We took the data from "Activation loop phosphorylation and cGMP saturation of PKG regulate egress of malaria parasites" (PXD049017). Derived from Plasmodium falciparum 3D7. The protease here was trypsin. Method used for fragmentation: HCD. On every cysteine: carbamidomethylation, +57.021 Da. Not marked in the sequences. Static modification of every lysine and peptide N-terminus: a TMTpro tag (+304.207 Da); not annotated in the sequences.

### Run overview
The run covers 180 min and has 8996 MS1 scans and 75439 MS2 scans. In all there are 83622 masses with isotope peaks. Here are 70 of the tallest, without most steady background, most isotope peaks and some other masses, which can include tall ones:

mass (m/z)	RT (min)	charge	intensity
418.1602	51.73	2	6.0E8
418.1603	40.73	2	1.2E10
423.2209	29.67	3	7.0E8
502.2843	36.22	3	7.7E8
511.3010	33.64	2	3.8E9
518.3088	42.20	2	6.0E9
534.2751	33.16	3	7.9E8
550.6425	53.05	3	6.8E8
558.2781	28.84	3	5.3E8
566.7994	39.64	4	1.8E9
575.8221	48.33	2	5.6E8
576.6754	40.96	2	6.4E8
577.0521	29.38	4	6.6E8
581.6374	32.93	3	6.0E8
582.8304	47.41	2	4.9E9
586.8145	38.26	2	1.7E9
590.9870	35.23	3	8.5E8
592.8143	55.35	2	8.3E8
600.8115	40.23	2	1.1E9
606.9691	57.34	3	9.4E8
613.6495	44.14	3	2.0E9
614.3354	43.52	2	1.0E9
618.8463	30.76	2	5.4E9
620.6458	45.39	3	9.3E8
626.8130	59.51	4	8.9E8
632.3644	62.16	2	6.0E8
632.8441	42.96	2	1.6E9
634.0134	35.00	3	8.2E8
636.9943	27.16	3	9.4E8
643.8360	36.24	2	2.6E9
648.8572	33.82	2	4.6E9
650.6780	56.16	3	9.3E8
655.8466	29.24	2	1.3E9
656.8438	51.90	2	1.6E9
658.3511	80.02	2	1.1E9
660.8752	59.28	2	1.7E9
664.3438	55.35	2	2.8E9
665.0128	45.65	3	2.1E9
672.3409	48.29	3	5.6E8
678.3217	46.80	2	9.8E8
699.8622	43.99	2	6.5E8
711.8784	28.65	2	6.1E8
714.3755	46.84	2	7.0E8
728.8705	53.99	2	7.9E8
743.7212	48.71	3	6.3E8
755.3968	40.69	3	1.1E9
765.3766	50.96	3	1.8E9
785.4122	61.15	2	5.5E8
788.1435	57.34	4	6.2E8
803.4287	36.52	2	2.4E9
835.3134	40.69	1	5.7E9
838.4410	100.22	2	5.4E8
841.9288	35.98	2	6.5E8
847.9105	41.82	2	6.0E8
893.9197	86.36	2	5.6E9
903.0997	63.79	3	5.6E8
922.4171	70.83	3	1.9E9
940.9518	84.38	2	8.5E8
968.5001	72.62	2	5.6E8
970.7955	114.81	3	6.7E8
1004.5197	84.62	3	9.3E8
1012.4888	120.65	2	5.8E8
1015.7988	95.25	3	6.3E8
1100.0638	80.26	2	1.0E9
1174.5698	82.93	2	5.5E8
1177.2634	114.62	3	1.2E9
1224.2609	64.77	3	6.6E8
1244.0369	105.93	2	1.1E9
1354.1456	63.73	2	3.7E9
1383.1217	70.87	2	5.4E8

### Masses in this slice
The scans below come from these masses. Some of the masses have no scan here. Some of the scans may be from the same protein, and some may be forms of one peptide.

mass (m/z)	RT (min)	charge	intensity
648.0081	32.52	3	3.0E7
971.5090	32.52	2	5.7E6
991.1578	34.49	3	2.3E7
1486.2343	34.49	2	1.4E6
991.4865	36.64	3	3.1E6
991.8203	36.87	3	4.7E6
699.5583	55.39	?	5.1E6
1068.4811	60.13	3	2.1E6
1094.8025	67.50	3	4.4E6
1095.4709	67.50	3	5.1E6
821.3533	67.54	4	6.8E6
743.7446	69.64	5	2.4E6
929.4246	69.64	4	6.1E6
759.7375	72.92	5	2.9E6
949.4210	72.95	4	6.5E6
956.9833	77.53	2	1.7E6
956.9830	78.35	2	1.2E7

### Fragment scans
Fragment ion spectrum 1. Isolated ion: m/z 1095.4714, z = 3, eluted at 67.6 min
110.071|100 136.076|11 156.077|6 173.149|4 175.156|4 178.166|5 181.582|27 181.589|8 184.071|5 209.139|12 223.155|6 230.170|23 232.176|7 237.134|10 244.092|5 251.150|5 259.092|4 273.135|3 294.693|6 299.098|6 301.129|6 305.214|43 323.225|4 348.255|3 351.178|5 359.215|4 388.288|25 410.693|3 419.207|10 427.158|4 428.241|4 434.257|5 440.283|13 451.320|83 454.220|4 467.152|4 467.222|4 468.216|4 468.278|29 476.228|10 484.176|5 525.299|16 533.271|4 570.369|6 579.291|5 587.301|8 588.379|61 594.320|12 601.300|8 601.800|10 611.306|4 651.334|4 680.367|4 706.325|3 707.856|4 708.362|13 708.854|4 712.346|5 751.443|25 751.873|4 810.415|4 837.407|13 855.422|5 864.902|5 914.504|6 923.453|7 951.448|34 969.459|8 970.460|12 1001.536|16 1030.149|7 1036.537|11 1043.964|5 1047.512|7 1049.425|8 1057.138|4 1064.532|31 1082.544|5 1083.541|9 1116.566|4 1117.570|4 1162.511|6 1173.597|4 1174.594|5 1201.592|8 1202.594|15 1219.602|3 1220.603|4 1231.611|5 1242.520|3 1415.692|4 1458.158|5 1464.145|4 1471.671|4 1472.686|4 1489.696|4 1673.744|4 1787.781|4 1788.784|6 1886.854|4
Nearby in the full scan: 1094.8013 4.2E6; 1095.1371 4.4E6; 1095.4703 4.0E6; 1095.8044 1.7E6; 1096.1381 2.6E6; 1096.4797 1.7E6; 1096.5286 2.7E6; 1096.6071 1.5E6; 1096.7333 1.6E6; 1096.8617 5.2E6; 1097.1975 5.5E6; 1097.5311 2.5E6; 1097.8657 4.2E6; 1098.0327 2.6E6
Proposed peptides:
1) YGS(ph)NENLHVNS(ph)DEENDSYYHK isolated at M+2 [98%]
Source protein: Uncharacterized protein (PF3D7_0521000, Q8I3Q2)
Fragment matches: 110.071 Imm-H, 136.076 Imm-Y, 209.139 HV-CO internal, 223.155 LH-CO internal, 237.134 HV internal, 244.092 NE internal, 251.150 LH internal, 259.092 EE internal, 273.135 YH-CO internal, 294.693 y(2)(2+), 301.129 YH internal, 305.214 whole tag, 351.178 HVN internal, 440.283 a(1), 451.320 y(1), 468.278 b(1), 525.299 b(2), 570.369 y(2)-H2O, 588.379 y(2), 594.320 b(3)-H3PO4, 601.300 b(8)-H3PO4(2+), 601.800 b(8)-H3PO4(2+) M+1, 707.856 b(10)-H3PO4(2+), 708.362 b(4)-H3PO4, 751.443 y(3), 837.407 b(5)-H3PO4, 914.504 y(4), 951.448 b(6)-H3PO4, 1001.536 y(5), 1049.425 b(6), 1064.532 b(7)-H3PO4, 1116.566 y(6), 1117.570 y(6) M+1, 1162.511 b(7), 1201.592 b(8)-H3PO4, 1202.594 b(8)-H3PO4 M+1, 1471.671 y(9)-NH3, 1472.686 y(9)-NH3 M+1

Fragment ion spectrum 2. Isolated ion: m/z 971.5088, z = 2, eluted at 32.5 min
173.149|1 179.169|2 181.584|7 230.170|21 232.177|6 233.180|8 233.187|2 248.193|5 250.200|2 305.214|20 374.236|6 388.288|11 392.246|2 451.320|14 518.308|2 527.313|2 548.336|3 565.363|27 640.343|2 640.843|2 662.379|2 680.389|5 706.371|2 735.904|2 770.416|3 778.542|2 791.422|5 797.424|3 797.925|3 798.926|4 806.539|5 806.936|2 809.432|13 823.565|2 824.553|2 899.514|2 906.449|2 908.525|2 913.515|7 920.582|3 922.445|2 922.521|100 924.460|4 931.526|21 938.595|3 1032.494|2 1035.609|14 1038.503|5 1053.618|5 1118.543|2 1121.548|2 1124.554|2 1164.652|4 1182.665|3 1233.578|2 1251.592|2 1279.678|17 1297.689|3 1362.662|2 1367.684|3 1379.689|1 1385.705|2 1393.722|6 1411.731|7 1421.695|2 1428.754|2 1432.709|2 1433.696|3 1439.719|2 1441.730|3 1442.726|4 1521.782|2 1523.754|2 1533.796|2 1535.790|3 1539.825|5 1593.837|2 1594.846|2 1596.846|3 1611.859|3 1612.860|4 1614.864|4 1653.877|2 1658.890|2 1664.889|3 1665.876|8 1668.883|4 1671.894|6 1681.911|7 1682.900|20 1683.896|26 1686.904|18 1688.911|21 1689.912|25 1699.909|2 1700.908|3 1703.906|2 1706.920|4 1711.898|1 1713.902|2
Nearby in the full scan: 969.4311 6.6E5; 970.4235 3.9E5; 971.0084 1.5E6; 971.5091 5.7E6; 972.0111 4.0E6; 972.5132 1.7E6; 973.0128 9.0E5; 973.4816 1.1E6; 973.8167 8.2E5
Proposed peptides:
1) S(ph)KNDEDNK [99%]
Source protein: Uncharacterized protein (PF3D7_0521000, Q8I3Q2)
Fragment matches: 305.214 whole tag, 451.320 y(1), 518.308 b(4)-H3PO4(2+), 548.336 y(2)-NH3, 565.363 y(2), 640.343 b(6)-H3PO4(2+), 640.843 b(6)-H3PO4(2+) M+1, 662.379 y(3)-H2O, 680.389 y(3), 735.904 y(7)(2+), 791.422 y(4)-H2O, 806.539 b(2)-H3PO4, 809.432 y(4), 906.449 y(5)-H2O, 920.582 b(3)-H3PO4, 922.521 prec-H3PO4(2+), 924.460 y(5), 1035.609 b(4)-H3PO4, 1038.503 y(6), 1164.652 b(5)-H3PO4, 1279.678 b(6)-H3PO4, 1393.722 b(7)-H3PO4

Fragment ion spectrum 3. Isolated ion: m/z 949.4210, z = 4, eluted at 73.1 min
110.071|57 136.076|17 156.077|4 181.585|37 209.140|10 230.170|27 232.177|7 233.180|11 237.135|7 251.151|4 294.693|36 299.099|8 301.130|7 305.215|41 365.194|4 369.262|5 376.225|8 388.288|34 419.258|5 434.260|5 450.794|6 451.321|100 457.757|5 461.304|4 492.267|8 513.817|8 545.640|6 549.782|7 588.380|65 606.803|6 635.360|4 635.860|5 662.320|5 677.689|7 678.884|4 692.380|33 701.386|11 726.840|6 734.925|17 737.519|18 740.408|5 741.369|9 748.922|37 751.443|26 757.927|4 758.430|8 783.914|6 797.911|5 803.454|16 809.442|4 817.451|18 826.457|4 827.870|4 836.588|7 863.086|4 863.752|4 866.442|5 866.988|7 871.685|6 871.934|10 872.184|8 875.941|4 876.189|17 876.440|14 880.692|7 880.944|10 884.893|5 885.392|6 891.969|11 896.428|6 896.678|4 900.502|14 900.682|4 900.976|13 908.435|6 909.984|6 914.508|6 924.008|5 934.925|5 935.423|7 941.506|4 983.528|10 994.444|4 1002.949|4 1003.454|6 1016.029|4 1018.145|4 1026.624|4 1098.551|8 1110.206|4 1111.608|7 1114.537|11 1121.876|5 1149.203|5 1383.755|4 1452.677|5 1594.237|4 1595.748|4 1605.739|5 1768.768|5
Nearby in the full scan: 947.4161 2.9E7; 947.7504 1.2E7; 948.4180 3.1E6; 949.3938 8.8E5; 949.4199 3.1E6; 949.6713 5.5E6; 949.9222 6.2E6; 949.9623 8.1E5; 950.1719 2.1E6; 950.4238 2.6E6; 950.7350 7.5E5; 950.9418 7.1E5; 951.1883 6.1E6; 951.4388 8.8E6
Proposed peptides:
1) KYGS(ph)NENLHVNS(ph)DEENDS(ph)YYHK [98%]
Source protein: Uncharacterized protein (PF3D7_0521000, Q8I3Q2)
Fragment matches: 110.071 Imm-H, 136.076 Imm-Y, 209.140 HV-CO internal, 237.135 HV internal, 251.151 y(3)(3+), 294.693 y(2)(2+), 301.130 YH internal, 305.215 whole tag, 365.194 NLH internal, 369.262 b(1)(2+), 376.225 y(3)(2+), 450.794 b(2)(2+), 451.321 y(1), 457.757 y(4)(2+), 492.267 y(5)-H3PO4(2+), 513.817 b(4)-H3PO4(2+), 549.782 y(6)-H3PO4(2+), 588.380 y(2), 606.803 y(7)-H3PO4(2+), 635.360 b(6)-H3PO4(2+), 635.860 b(6)-H3PO4(2+) M+1, 692.380 b(7)-H3PO4(2+), 737.519 b(1), 741.369 b(7)(2+), 748.922 b(8)-H3PO4(2+), 751.443 y(3), 797.911 b(8)(2+), 817.451 b(9)-H3PO4(2+), 866.442 b(9)(2+), 866.988 b(10)-H3PO4(2+), 914.508 y(4), 924.008 b(11)-H3PO4(2+), 983.528 y(5)-H3PO4, 1026.624 b(4)-H3PO4, 1098.551 y(6)-H3PO4, 1383.755 b(7)-H3PO4

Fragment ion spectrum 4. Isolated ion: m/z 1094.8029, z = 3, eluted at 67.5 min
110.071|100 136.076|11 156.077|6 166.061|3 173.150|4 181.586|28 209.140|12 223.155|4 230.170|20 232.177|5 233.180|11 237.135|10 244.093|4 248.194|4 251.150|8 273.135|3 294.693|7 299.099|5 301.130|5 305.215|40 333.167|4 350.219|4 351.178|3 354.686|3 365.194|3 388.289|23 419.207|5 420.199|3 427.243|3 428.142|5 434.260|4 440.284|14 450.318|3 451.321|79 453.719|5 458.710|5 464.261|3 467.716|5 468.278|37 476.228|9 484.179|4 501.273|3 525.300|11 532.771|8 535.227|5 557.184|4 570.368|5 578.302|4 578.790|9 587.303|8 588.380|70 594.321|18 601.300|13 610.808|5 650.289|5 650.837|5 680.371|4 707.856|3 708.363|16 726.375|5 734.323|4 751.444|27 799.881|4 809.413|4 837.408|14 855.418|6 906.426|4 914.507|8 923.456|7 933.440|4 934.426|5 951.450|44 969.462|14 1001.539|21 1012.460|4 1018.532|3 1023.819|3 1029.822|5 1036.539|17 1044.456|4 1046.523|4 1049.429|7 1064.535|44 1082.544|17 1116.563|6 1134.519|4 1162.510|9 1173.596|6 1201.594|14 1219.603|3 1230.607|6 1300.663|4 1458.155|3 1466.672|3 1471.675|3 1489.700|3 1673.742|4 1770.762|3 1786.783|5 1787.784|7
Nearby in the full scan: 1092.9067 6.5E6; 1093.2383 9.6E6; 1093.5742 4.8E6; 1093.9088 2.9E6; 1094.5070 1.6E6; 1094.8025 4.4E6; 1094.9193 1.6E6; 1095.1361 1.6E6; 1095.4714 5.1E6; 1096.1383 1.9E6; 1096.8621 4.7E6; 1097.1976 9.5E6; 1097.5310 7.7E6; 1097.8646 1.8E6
Compared with scan 3, this peptide measures about 512.27 Da lighter. The peaks in common include that scan's y(1), y(2), y(2)(2+), y(3) and y(4).
Proposed peptides:
1) YGS(ph)NENLHVNS(ph)DEENDSYYHK [99%]
Source protein: Uncharacterized protein (PF3D7_0521000, Q8I3Q2)
Fragment matches: 110.071 Imm-H, 136.076 Imm-Y, 209.140 HV-CO internal, 223.155 LH-CO internal, 237.135 HV internal, 244.093 NE internal, 251.150 LH internal, 273.135 YH-CO internal, 294.693 y(2)(2+), 301.130 YH internal, 305.215 whole tag, 350.219 LHV internal, 351.178 HVN internal, 365.194 NLH internal, 440.284 a(1), 451.321 y(1), 464.261 NLHV internal, 468.278 b(1), 501.273 y(5)(2+), 525.300 b(2), 570.368 y(2)-H2O, 588.380 y(2), 594.321 b(3)-H3PO4, 601.300 b(8)-H3PO4(2+), 650.289 b(8)(2+), 650.837 b(9)-H3PO4(2+), 707.856 b(10)-H3PO4(2+), 708.363 b(4)-H3PO4, 751.444 y(3), 837.408 b(5)-H3PO4, 914.507 y(4), 951.450 b(6)-H3PO4, 1001.539 y(5), 1049.429 b(6), 1064.535 b(7)-H3PO4, 1116.563 y(6), 1134.519 a(7), 1162.510 b(7), 1201.594 b(8)-H3PO4, 1230.607 y(7), 1300.663 b(9)-H3PO4, 1471.675 y(9)-NH3, 1786.783 y(12)-H3PO4, 1787.784 y(12)-H3PO4 M+1

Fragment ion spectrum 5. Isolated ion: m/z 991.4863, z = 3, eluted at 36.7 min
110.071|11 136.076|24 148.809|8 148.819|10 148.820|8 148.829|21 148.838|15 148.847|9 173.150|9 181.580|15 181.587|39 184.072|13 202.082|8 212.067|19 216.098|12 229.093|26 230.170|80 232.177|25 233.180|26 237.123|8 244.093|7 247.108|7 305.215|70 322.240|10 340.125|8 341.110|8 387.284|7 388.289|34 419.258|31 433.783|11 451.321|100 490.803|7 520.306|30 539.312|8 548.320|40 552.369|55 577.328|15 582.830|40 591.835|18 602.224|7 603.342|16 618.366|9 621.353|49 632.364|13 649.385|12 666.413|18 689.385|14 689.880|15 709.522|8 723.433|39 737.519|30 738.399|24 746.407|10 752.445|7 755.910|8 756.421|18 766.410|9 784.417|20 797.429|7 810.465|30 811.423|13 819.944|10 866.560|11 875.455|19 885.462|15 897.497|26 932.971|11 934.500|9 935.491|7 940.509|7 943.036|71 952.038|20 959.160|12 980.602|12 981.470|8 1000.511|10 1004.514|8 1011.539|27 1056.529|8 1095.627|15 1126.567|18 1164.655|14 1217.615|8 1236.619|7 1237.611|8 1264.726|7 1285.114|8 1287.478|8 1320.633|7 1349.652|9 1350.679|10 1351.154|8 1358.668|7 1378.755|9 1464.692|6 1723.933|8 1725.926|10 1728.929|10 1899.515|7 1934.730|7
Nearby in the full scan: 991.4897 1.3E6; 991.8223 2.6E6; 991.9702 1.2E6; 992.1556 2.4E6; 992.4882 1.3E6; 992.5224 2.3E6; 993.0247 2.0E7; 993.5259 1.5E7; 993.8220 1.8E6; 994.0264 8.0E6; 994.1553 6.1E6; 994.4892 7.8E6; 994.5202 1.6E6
Proposed peptides:
1) KENDS(ph)VNNEQNNSSGNTK isolated at M+1 [98%]
Source protein: Uncharacterized protein (PF3D7_0521000, Q8I3Q2)
Fragment matches: 305.215 whole tag, 433.783 b(2)(2+), 451.321 y(1), 490.803 b(3)(2+), 539.312 b(4)-H2O(2+), 548.320 b(4)(2+), 552.369 y(2), 582.830 b(5)-H3PO4(2+), 632.364 b(6)-H3PO4(2+), 649.385 y(3)-NH3, 666.413 y(3), 689.385 b(7)-H3PO4(2+), 709.522 a(1), 723.433 y(4), 737.519 b(1), 746.407 b(8)-H3PO4(2+), 810.465 y(5), 866.560 b(2), 897.497 y(6), 980.602 b(3), 1011.539 y(7), 1095.627 b(4), 1164.655 b(5)-H3PO4, 1236.619 y(9)-NH3

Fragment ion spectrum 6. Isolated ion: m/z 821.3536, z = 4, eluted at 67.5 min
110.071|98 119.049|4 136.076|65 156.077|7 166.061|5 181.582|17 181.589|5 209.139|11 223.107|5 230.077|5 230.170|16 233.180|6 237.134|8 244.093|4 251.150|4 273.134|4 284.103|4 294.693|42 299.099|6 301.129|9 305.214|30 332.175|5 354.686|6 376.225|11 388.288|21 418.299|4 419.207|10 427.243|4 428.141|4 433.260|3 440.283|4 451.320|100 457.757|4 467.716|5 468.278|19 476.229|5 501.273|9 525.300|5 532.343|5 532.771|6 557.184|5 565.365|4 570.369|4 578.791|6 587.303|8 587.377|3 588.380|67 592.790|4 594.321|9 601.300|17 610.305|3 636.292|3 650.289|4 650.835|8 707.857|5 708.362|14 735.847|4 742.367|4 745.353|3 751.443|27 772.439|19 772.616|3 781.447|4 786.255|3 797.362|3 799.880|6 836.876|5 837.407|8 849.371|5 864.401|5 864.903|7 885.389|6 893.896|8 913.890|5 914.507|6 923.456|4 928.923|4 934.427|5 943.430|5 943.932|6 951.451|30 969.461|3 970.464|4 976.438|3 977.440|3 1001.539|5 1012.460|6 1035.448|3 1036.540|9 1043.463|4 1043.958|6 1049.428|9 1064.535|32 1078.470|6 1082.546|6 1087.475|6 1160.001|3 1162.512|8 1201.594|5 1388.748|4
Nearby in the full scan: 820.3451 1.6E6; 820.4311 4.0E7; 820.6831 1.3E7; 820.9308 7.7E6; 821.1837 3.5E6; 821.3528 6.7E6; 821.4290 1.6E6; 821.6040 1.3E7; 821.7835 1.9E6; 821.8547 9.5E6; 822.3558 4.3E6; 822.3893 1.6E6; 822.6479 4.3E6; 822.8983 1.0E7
The same neutral mass as scan 4, in a different charge state and at about the same time. The peaks in common include that scan's b(8)(2+), y(1), y(2), y(2)(2+), y(3), y(4), y(5) and y(5)(2+).
Proposed peptides:
1) YGS(ph)NENLHVNS(ph)DEENDSYYHK [95%]
Source protein: Uncharacterized protein (PF3D7_0521000, Q8I3Q2)
Fragment matches: 110.071 Imm-H, 136.076 Imm-Y, 209.139 HV-CO internal, 230.077 ND internal, 237.134 HV internal, 244.093 NE internal, 251.150 y(3)(3+), 273.134 YH-CO internal, 294.693 y(2)(2+), 301.129 YH internal, 305.214 whole tag, 376.225 y(3)(2+), 440.283 a(1), 451.320 y(1), 457.757 y(4)(2+), 468.278 b(1), 501.273 y(5)(2+), 525.300 b(2), 570.369 y(2)-H2O, 588.380 y(2), 594.321 b(3)-H3PO4, 601.300 b(8)-H3PO4(2+), 650.289 b(8)(2+), 650.835 b(9)-H3PO4(2+), 707.857 b(10)-H3PO4(2+), 708.362 b(4)-H3PO4, 735.847 y(9)-H2O(2+), 751.443 y(3), 836.876 y(11)-H3PO4(2+), 837.407 b(5)-H3PO4, 893.896 y(12)-H3PO4(2+), 914.507 y(4), 943.430 y(13)-H3PO4(2+), 943.932 y(13)-H3PO4(2+) M+1, 951.451 b(6)-H3PO4, 1001.539 y(5), 1049.428 b(6), 1064.535 b(7)-H3PO4, 1162.512 b(7), 1201.594 b(8)-H3PO4

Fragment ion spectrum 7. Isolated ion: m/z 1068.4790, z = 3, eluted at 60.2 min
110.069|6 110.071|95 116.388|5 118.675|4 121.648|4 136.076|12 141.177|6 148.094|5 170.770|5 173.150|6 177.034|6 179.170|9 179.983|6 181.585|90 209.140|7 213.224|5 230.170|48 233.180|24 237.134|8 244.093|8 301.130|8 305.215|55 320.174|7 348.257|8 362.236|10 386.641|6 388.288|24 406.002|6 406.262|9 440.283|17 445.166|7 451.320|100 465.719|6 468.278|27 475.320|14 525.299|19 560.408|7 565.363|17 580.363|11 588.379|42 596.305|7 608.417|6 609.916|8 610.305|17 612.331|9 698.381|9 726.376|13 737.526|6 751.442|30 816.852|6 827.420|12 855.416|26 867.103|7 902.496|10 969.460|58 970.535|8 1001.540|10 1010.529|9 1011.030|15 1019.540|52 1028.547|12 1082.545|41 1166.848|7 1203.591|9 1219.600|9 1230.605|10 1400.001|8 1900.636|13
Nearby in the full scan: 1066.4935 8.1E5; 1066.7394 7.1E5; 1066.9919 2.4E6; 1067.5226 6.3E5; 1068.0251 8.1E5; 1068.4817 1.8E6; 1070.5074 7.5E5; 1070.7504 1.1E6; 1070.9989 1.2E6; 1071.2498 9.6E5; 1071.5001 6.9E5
Proposed peptides:
1) YGSNENLHVNS(ph)DEENDSYYHK isolated at M+1 [95%]
2) YGSNENLHVN(deam)S(ph)DEENDSYYHK [5%]
The 1 Da shift has two readings: isotope or deamidation.
Source protein: Uncharacterized protein (PF3D7_0521000, Q8I3Q2)
Fragment matches (top candidate): 110.071 Imm-H, 136.076 Imm-Y, 209.140 HV-CO internal, 237.134 HV internal, 244.093 NE internal, 301.130 YH internal, 305.215 whole tag, 440.283 a(1), 445.166 SNEN internal, 451.320 y(1), 468.278 b(1), 525.299 b(2), 588.379 y(2), 610.305 b(8)(2+), 612.331 b(3), 698.381 a(4), 726.376 b(4), 751.442 y(3), 827.420 a(5), 855.416 b(5), 969.460 b(6), 1001.540 y(5), 1082.545 b(7), 1219.600 b(8), 1230.605 y(7)

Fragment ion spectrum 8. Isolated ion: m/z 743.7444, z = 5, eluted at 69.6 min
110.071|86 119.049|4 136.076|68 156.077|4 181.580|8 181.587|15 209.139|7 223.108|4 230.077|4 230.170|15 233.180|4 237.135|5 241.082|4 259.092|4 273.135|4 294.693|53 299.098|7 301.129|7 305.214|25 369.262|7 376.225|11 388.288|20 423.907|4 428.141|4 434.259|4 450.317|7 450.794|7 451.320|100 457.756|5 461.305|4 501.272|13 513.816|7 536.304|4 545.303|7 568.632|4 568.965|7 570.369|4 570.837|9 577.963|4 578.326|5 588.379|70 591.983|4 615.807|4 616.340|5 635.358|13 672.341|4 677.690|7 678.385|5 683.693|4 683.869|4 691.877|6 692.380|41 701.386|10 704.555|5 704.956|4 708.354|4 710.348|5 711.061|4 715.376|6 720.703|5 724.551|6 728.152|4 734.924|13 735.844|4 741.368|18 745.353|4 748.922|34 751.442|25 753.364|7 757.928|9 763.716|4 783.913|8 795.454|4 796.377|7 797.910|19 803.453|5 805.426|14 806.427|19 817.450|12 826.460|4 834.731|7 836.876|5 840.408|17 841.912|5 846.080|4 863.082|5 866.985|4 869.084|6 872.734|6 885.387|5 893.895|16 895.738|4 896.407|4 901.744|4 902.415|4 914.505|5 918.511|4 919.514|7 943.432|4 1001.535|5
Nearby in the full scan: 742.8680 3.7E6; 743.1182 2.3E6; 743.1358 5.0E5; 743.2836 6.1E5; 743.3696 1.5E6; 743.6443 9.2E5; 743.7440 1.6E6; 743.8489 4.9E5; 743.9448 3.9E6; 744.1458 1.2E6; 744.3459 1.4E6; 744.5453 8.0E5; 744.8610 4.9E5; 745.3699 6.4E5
Relative to scan 3, the neutral mass is about 79.97 Da lighter. The peaks in common include scan 3's b(8)(2+), y(1), y(2), y(2)(2+), y(3), y(3)(2+), y(4) and y(4)(2+).
Proposed peptides:
1) KYGS(ph)NENLHVNS(ph)DEENDSYYHK [99%]
Source protein: Uncharacterized protein (PF3D7_0521000, Q8I3Q2)
Fragment matches: 110.071 Imm-H, 136.076 Imm-Y, 209.139 HV-CO internal, 230.077 ND internal, 237.135 HV internal, 241.082 EE-H2O internal, 259.092 EE internal, 273.135 YH-CO internal, 294.693 y(2)(2+), 301.129 YH internal, 305.214 whole tag, 369.262 b(1)(2+), 376.225 y(3)(2+), 450.794 b(2)(2+), 451.320 y(1), 457.756 y(4)(2+), 501.272 y(5)(2+), 513.816 b(4)-H3PO4(2+), 570.369 y(2)-H2O, 570.837 b(5)-H3PO4(2+), 577.963 b(9)(3+), 588.379 y(2), 615.807 y(7)(2+), 635.358 b(6)-H3PO4(2+), 692.380 b(7)-H3PO4(2+), 735.844 y(9)-H2O(2+), 741.368 b(7)(2+), 748.922 b(8)-H3PO4(2+), 751.442 y(3), 797.910 b(8)(2+), 817.450 b(9)-H3PO4(2+), 836.876 y(11)-H3PO4(2+), 866.985 b(10)-H3PO4(2+), 893.895 y(12)-H3PO4(2+), 914.505 y(4), 943.432 y(13)-H3PO4(2+), 1001.535 y(5)

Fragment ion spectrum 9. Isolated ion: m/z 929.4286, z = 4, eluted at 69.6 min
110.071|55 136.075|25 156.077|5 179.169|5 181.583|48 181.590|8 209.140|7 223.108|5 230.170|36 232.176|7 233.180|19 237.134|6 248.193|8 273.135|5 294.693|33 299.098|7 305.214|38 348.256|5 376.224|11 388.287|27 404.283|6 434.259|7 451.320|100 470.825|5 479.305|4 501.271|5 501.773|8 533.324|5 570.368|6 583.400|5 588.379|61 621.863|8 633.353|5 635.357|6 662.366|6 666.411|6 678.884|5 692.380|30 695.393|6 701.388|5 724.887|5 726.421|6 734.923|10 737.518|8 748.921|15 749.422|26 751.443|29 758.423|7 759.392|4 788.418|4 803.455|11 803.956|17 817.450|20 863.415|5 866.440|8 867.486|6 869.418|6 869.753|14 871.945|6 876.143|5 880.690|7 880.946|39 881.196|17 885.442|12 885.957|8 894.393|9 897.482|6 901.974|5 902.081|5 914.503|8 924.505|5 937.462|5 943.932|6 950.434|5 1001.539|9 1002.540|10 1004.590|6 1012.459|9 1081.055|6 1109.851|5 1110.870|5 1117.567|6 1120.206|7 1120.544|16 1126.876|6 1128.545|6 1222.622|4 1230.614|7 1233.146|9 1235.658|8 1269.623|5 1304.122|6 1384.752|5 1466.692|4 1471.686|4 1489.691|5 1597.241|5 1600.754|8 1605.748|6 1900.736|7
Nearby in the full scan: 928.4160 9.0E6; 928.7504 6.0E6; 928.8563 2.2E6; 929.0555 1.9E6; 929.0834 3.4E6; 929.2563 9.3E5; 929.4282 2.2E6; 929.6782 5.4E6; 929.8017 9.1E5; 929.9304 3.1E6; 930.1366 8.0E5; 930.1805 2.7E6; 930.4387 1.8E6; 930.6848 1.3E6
Same neutral mass as scan 8, in a different charge state and at about the same time. Recurring here: scan 8's y(1), y(2), y(2)(2+), y(3), y(3)(2+), y(4), y(5) and y(5)(2+).
Proposed peptides:
1) KYGS(ph)NENLHVNS(ph)DEENDSYYHK [99%]
Source protein: Uncharacterized protein (PF3D7_0521000, Q8I3Q2)
Fragment matches: 110.071 Imm-H, 136.075 Imm-Y, 294.693 y(2)(2+), 305.214 whole tag, 376.224 y(3)(2+), 451.320 y(1), 479.305 b(3)(2+), 501.271 y(5)(2+), 570.368 y(2)-H2O, 588.379 y(2), 635.357 b(6)-H3PO4(2+), 692.380 b(7)-H3PO4(2+), 737.518 b(1), 748.921 b(8)-H3PO4(2+), 749.422 b(8)-H3PO4(2+) M+1, 751.443 y(3), 817.450 b(9)-H3PO4(2+), 866.440 b(9)(2+), 897.482 y(4)-NH3, 914.503 y(4), 1001.539 y(5), 1002.540 y(5) M+1, 1230.614 y(7)

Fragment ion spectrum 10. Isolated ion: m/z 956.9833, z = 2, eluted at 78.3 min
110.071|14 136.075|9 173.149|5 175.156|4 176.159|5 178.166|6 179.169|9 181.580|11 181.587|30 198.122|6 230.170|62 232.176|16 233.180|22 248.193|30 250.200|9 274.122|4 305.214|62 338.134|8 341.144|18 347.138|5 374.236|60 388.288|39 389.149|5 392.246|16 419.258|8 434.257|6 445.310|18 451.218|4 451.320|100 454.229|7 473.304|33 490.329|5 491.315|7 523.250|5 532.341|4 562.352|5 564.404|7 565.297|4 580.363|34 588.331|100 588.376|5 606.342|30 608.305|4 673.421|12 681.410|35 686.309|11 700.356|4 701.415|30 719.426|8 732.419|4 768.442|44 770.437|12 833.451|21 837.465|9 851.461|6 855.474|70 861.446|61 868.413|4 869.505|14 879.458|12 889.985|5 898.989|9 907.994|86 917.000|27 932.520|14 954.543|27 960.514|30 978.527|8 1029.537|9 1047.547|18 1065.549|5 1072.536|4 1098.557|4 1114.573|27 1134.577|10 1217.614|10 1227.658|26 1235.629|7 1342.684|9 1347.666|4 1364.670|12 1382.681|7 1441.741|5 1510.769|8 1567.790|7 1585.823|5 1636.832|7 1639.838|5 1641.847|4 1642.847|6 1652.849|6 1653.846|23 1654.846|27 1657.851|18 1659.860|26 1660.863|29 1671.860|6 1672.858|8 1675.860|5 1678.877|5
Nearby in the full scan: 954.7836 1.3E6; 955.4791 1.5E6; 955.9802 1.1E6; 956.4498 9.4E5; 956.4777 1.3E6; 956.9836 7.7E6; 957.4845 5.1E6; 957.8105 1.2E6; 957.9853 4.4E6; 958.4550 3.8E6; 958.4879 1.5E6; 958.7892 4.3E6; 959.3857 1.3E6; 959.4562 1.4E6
Proposed peptides:
1) S(ph)VDLCVSSTEK [99%]
Source protein: Uncharacterized protein (PF3D7_0609300, C6KSU0)
Fragment matches: 274.122 LC internal, 305.214 whole tag, 347.138 CVS internal, 389.149 DLC internal, 451.320 y(1), 473.304 b(2)-H3PO4, 562.352 y(2)-H2O, 580.363 y(2), 588.331 b(3)-H3PO4, 681.410 y(3), 686.309 b(3), 701.415 b(4)-H3PO4, 768.442 y(4), 837.465 y(5)-H2O, 855.474 y(5), 861.446 b(5)-H3PO4, 907.994 prec-H3PO4(2+), 954.543 y(6), 960.514 b(6)-H3PO4, 1047.547 b(7)-H3PO4, 1114.573 y(7), 1134.577 b(8)-H3PO4, 1227.658 y(8), 1235.629 b(9)-H3PO4, 1342.684 y(9), 1364.670 b(10)-H3PO4, 1441.741 y(10)

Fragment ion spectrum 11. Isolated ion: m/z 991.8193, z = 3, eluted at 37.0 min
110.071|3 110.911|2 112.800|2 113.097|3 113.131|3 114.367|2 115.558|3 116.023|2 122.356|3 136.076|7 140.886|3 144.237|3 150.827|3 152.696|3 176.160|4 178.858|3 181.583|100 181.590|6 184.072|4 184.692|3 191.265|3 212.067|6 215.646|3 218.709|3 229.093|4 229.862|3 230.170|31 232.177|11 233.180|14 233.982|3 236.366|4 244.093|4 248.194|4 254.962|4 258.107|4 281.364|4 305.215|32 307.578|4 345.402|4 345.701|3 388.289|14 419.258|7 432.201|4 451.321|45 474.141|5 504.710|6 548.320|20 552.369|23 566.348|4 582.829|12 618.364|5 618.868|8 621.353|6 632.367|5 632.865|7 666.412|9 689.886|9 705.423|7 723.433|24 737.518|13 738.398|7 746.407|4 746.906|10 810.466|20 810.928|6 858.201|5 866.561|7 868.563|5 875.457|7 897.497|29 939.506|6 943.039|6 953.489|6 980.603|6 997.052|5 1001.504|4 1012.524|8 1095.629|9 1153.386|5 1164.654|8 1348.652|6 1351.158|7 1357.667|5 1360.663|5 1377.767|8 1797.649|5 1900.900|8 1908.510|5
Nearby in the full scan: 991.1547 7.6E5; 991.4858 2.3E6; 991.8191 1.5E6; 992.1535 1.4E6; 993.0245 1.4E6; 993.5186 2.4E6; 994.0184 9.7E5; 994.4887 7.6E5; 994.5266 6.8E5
Proposed peptides:
1) KENDS(ph)VNNEQNN(deam)SSGNTK isolated at M+1 [85%]
Source protein: Uncharacterized protein (PF3D7_0521000, Q8I3Q2)
Fragment matches: 305.215 whole tag, 451.321 y(1), 548.320 b(4)(2+), 552.369 y(2), 582.829 b(5)-H3PO4(2+), 632.367 b(6)-H3PO4(2+), 632.865 b(6)-H3PO4(2+) M+1, 666.412 y(3), 705.423 y(4)-H2O, 723.433 y(4), 737.518 b(1), 746.407 b(8)-H3PO4(2+), 746.906 b(8)-H3PO4(2+) M+1, 810.466 y(5), 810.928 b(9)-H3PO4(2+), 866.561 b(2), 897.497 y(6), 980.603 b(3), 1012.524 y(7), 1095.629 b(4), 1164.654 b(5)-H3PO4, 1377.767 b(7)-H3PO4

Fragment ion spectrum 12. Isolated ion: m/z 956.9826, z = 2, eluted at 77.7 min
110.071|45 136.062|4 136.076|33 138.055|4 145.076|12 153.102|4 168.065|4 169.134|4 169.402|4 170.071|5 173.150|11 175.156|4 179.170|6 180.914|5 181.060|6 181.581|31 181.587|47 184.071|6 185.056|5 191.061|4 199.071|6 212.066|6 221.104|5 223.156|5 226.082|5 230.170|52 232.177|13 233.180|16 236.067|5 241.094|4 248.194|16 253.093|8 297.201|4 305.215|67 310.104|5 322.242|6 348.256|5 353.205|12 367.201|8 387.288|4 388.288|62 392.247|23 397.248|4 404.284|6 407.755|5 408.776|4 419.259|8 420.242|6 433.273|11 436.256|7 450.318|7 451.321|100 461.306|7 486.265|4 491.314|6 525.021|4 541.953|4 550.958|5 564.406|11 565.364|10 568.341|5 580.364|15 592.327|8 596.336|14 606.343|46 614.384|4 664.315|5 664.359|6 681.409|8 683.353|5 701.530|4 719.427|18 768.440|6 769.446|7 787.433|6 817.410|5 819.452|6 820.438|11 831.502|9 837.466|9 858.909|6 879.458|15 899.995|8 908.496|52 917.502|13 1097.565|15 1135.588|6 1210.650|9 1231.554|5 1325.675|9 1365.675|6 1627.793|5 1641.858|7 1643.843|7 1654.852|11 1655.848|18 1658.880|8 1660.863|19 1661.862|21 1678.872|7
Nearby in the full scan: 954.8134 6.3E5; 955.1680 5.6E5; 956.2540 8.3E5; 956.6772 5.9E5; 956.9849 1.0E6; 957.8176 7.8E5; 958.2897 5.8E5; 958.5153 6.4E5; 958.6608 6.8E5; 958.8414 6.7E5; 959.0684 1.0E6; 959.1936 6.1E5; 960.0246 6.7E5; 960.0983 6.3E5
The same precursor as scan 10. A modification may sit on another residue here, which would move the fragments between the two sites. Recurring here: that scan's y(1), y(2), y(3) and y(4).
Proposed peptides:
1) SVDLCVS(ph)STEK [98%]
Source protein: Uncharacterized protein (PF3D7_0609300, C6KSU0)
Fragment matches: 305.215 whole tag, 392.247 b(1), 451.321 y(1), 491.314 b(2), 580.364 y(2), 606.343 b(3), 681.409 y(3), 719.427 b(4), 768.440 y(4), 837.466 y(5)-H3PO4, 879.458 b(5)

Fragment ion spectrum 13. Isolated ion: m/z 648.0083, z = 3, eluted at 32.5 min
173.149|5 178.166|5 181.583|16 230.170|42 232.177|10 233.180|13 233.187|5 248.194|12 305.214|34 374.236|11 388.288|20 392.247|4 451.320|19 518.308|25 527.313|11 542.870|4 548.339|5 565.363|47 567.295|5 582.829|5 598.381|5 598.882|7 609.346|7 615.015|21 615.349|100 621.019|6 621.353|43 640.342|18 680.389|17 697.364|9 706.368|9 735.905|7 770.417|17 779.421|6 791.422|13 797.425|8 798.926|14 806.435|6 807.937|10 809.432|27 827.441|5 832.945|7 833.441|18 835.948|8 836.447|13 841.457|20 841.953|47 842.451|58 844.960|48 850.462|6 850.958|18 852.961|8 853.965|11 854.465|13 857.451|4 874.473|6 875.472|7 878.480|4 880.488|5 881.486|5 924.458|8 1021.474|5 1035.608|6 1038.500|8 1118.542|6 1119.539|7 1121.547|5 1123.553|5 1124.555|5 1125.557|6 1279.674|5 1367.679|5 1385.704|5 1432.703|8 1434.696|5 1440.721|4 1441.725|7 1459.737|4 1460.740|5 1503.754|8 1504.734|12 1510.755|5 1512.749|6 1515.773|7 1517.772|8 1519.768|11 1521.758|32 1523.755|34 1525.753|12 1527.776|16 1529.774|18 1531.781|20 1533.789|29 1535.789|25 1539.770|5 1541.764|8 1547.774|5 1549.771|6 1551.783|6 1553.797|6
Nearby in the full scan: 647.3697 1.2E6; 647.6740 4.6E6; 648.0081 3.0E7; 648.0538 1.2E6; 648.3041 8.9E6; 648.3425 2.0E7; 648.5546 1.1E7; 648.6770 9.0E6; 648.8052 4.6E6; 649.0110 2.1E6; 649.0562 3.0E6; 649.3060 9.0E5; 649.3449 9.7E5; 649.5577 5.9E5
Same neutral mass as scan 2, in a different charge state and at about the same time. The peaks in common include that scan's y(1), y(2), y(3), y(4), y(5), y(6) and y(7)(2+).
Proposed peptides:
1) S(ph)KNDEDNK [99%]
Source protein: Uncharacterized protein (PF3D7_0521000, Q8I3Q2)
Fragment matches: 305.214 whole tag, 451.320 y(1), 518.308 b(4)-H3PO4(2+), 548.339 y(2)-NH3, 565.363 y(2), 567.295 b(4)(2+), 582.829 b(5)-H3PO4(2+), 615.349 prec-H3PO4(3+), 640.342 b(6)-H3PO4(2+), 680.389 y(3), 697.364 b(7)-H3PO4(2+), 735.905 y(7)(2+), 791.422 y(4)-H2O, 809.432 y(4), 924.458 y(5), 1021.474 y(6)-NH3, 1035.608 b(4)-H3PO4, 1038.500 y(6), 1279.674 b(6)-H3PO4

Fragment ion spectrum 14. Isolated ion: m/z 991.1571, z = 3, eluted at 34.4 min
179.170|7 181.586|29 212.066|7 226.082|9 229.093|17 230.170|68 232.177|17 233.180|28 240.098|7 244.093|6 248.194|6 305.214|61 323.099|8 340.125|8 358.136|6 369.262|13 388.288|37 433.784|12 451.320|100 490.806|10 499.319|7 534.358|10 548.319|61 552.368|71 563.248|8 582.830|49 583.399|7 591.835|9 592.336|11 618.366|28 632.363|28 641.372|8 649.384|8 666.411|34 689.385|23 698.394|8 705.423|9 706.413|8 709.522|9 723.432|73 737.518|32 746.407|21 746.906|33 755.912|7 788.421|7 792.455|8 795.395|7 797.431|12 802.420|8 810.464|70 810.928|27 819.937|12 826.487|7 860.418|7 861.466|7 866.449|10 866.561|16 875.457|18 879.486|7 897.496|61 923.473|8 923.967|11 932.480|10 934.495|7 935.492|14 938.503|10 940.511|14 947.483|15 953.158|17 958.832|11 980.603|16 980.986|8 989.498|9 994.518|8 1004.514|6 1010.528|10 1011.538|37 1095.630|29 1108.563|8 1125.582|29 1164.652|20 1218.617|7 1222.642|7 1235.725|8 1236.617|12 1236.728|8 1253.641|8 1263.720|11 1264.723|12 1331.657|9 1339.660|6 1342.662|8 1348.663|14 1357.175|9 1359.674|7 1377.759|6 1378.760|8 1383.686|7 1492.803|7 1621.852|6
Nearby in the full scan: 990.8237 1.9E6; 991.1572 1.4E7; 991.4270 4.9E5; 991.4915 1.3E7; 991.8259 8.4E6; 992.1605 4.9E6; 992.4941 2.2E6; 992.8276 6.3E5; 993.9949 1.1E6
Proposed peptides:
1) KENDS(ph)VNNEQNNSSGNTK [99%]
Source protein: Uncharacterized protein (PF3D7_0521000, Q8I3Q2)
Fragment matches: 226.082 EN-H2O internal, 229.093 NN internal, 244.093 EN internal, 305.214 whole tag, 340.125 NNE-H2O internal, 358.136 NNE internal, 369.262 b(1)(2+), 433.784 b(2)(2+), 451.320 y(1), 490.806 b(3)(2+), 534.358 y(2)-H2O, 548.319 b(4)(2+), 552.368 y(2), 582.830 b(5)-H3PO4(2+), 632.363 b(6)-H3PO4(2+), 649.384 y(3)-NH3, 666.411 y(3), 689.385 b(7)-H3PO4(2+), 705.423 y(4)-H2O, 706.413 y(4)-NH3, 709.522 a(1), 723.432 y(4), 737.518 b(1), 746.407 b(8)-H3PO4(2+), 746.906 b(8)-H3PO4(2+) M+1, 792.455 y(5)-H2O, 795.395 b(8)(2+), 810.464 y(5), 810.928 b(9)-H3PO4(2+), 866.561 b(2), 879.486 y(6)-H2O, 897.496 y(6), 980.603 b(3), 994.518 y(7)-NH3, 1011.538 y(7), 1095.630 b(4), 1108.563 y(8)-NH3, 1125.582 y(8), 1164.652 b(5)-H3PO4, 1236.617 y(9)-NH3, 1253.641 y(9), 1263.720 b(6)-H3PO4, 1264.723 b(6)-H3PO4 M+1, 1377.759 b(7)-H3PO4, 1378.760 b(7)-H3PO4 M+1

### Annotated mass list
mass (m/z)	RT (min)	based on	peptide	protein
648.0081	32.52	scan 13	S(ph)KNDEDNK	Uncharacterized protein (Q8I3Q2)
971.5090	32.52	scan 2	S(ph)KNDEDNK	Uncharacterized protein (Q8I3Q2)
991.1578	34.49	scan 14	KENDS(ph)VNNEQNNSSGNTK	Uncharacterized protein (Q8I3Q2)
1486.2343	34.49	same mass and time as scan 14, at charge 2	KENDS(ph)VNNEQNNSSGNTK	Uncharacterized protein (Q8I3Q2)
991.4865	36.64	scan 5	KENDS(ph)VNNEQNNSSGNTK isolated at M+1	Uncharacterized protein (Q8I3Q2)
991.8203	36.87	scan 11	KENDS(ph)VNNEQNN(deam)SSGNTK isolated at M+1	Uncharacterized protein (Q8I3Q2)
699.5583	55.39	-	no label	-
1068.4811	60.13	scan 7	YGSNENLHVNS(ph)DEENDSYYHK isolated at M+1	Uncharacterized protein (Q8I3Q2)
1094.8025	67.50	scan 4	YGS(ph)NENLHVNS(ph)DEENDSYYHK	Uncharacterized protein (Q8I3Q2)
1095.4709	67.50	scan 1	YGS(ph)NENLHVNS(ph)DEENDSYYHK isolated at M+2	Uncharacterized protein (Q8I3Q2)
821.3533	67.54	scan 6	YGS(ph)NENLHVNS(ph)DEENDSYYHK	Uncharacterized protein (Q8I3Q2)
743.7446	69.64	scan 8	KYGS(ph)NENLHVNS(ph)DEENDSYYHK	Uncharacterized protein (Q8I3Q2)
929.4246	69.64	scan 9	KYGS(ph)NENLHVNS(ph)DEENDSYYHK	Uncharacterized protein (Q8I3Q2)
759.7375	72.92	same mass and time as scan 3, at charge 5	KYGS(ph)NENLHVNS(ph)DEENDS(ph)YYHK	Uncharacterized protein (Q8I3Q2)
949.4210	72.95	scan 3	KYGS(ph)NENLHVNS(ph)DEENDS(ph)YYHK	Uncharacterized protein (Q8I3Q2)
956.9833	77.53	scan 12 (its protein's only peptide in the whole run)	SVDLCVS(ph)STEK	Uncharacterized protein (C6KSU0) (rests on one peptide)
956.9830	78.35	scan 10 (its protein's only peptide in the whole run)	S(ph)VDLCVSSTEK	Uncharacterized protein (C6KSU0) (rests on one peptide)

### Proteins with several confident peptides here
- Scans 1, 2, 3, 4, 5, 6, 7, 8, 9, 11, 13 and 14: 4 peptides of Uncharacterized protein (PF3D7_0521000, Q8I3Q2). These scans cover residues 261-282, 292-299 and 444-461 of its 518 residues.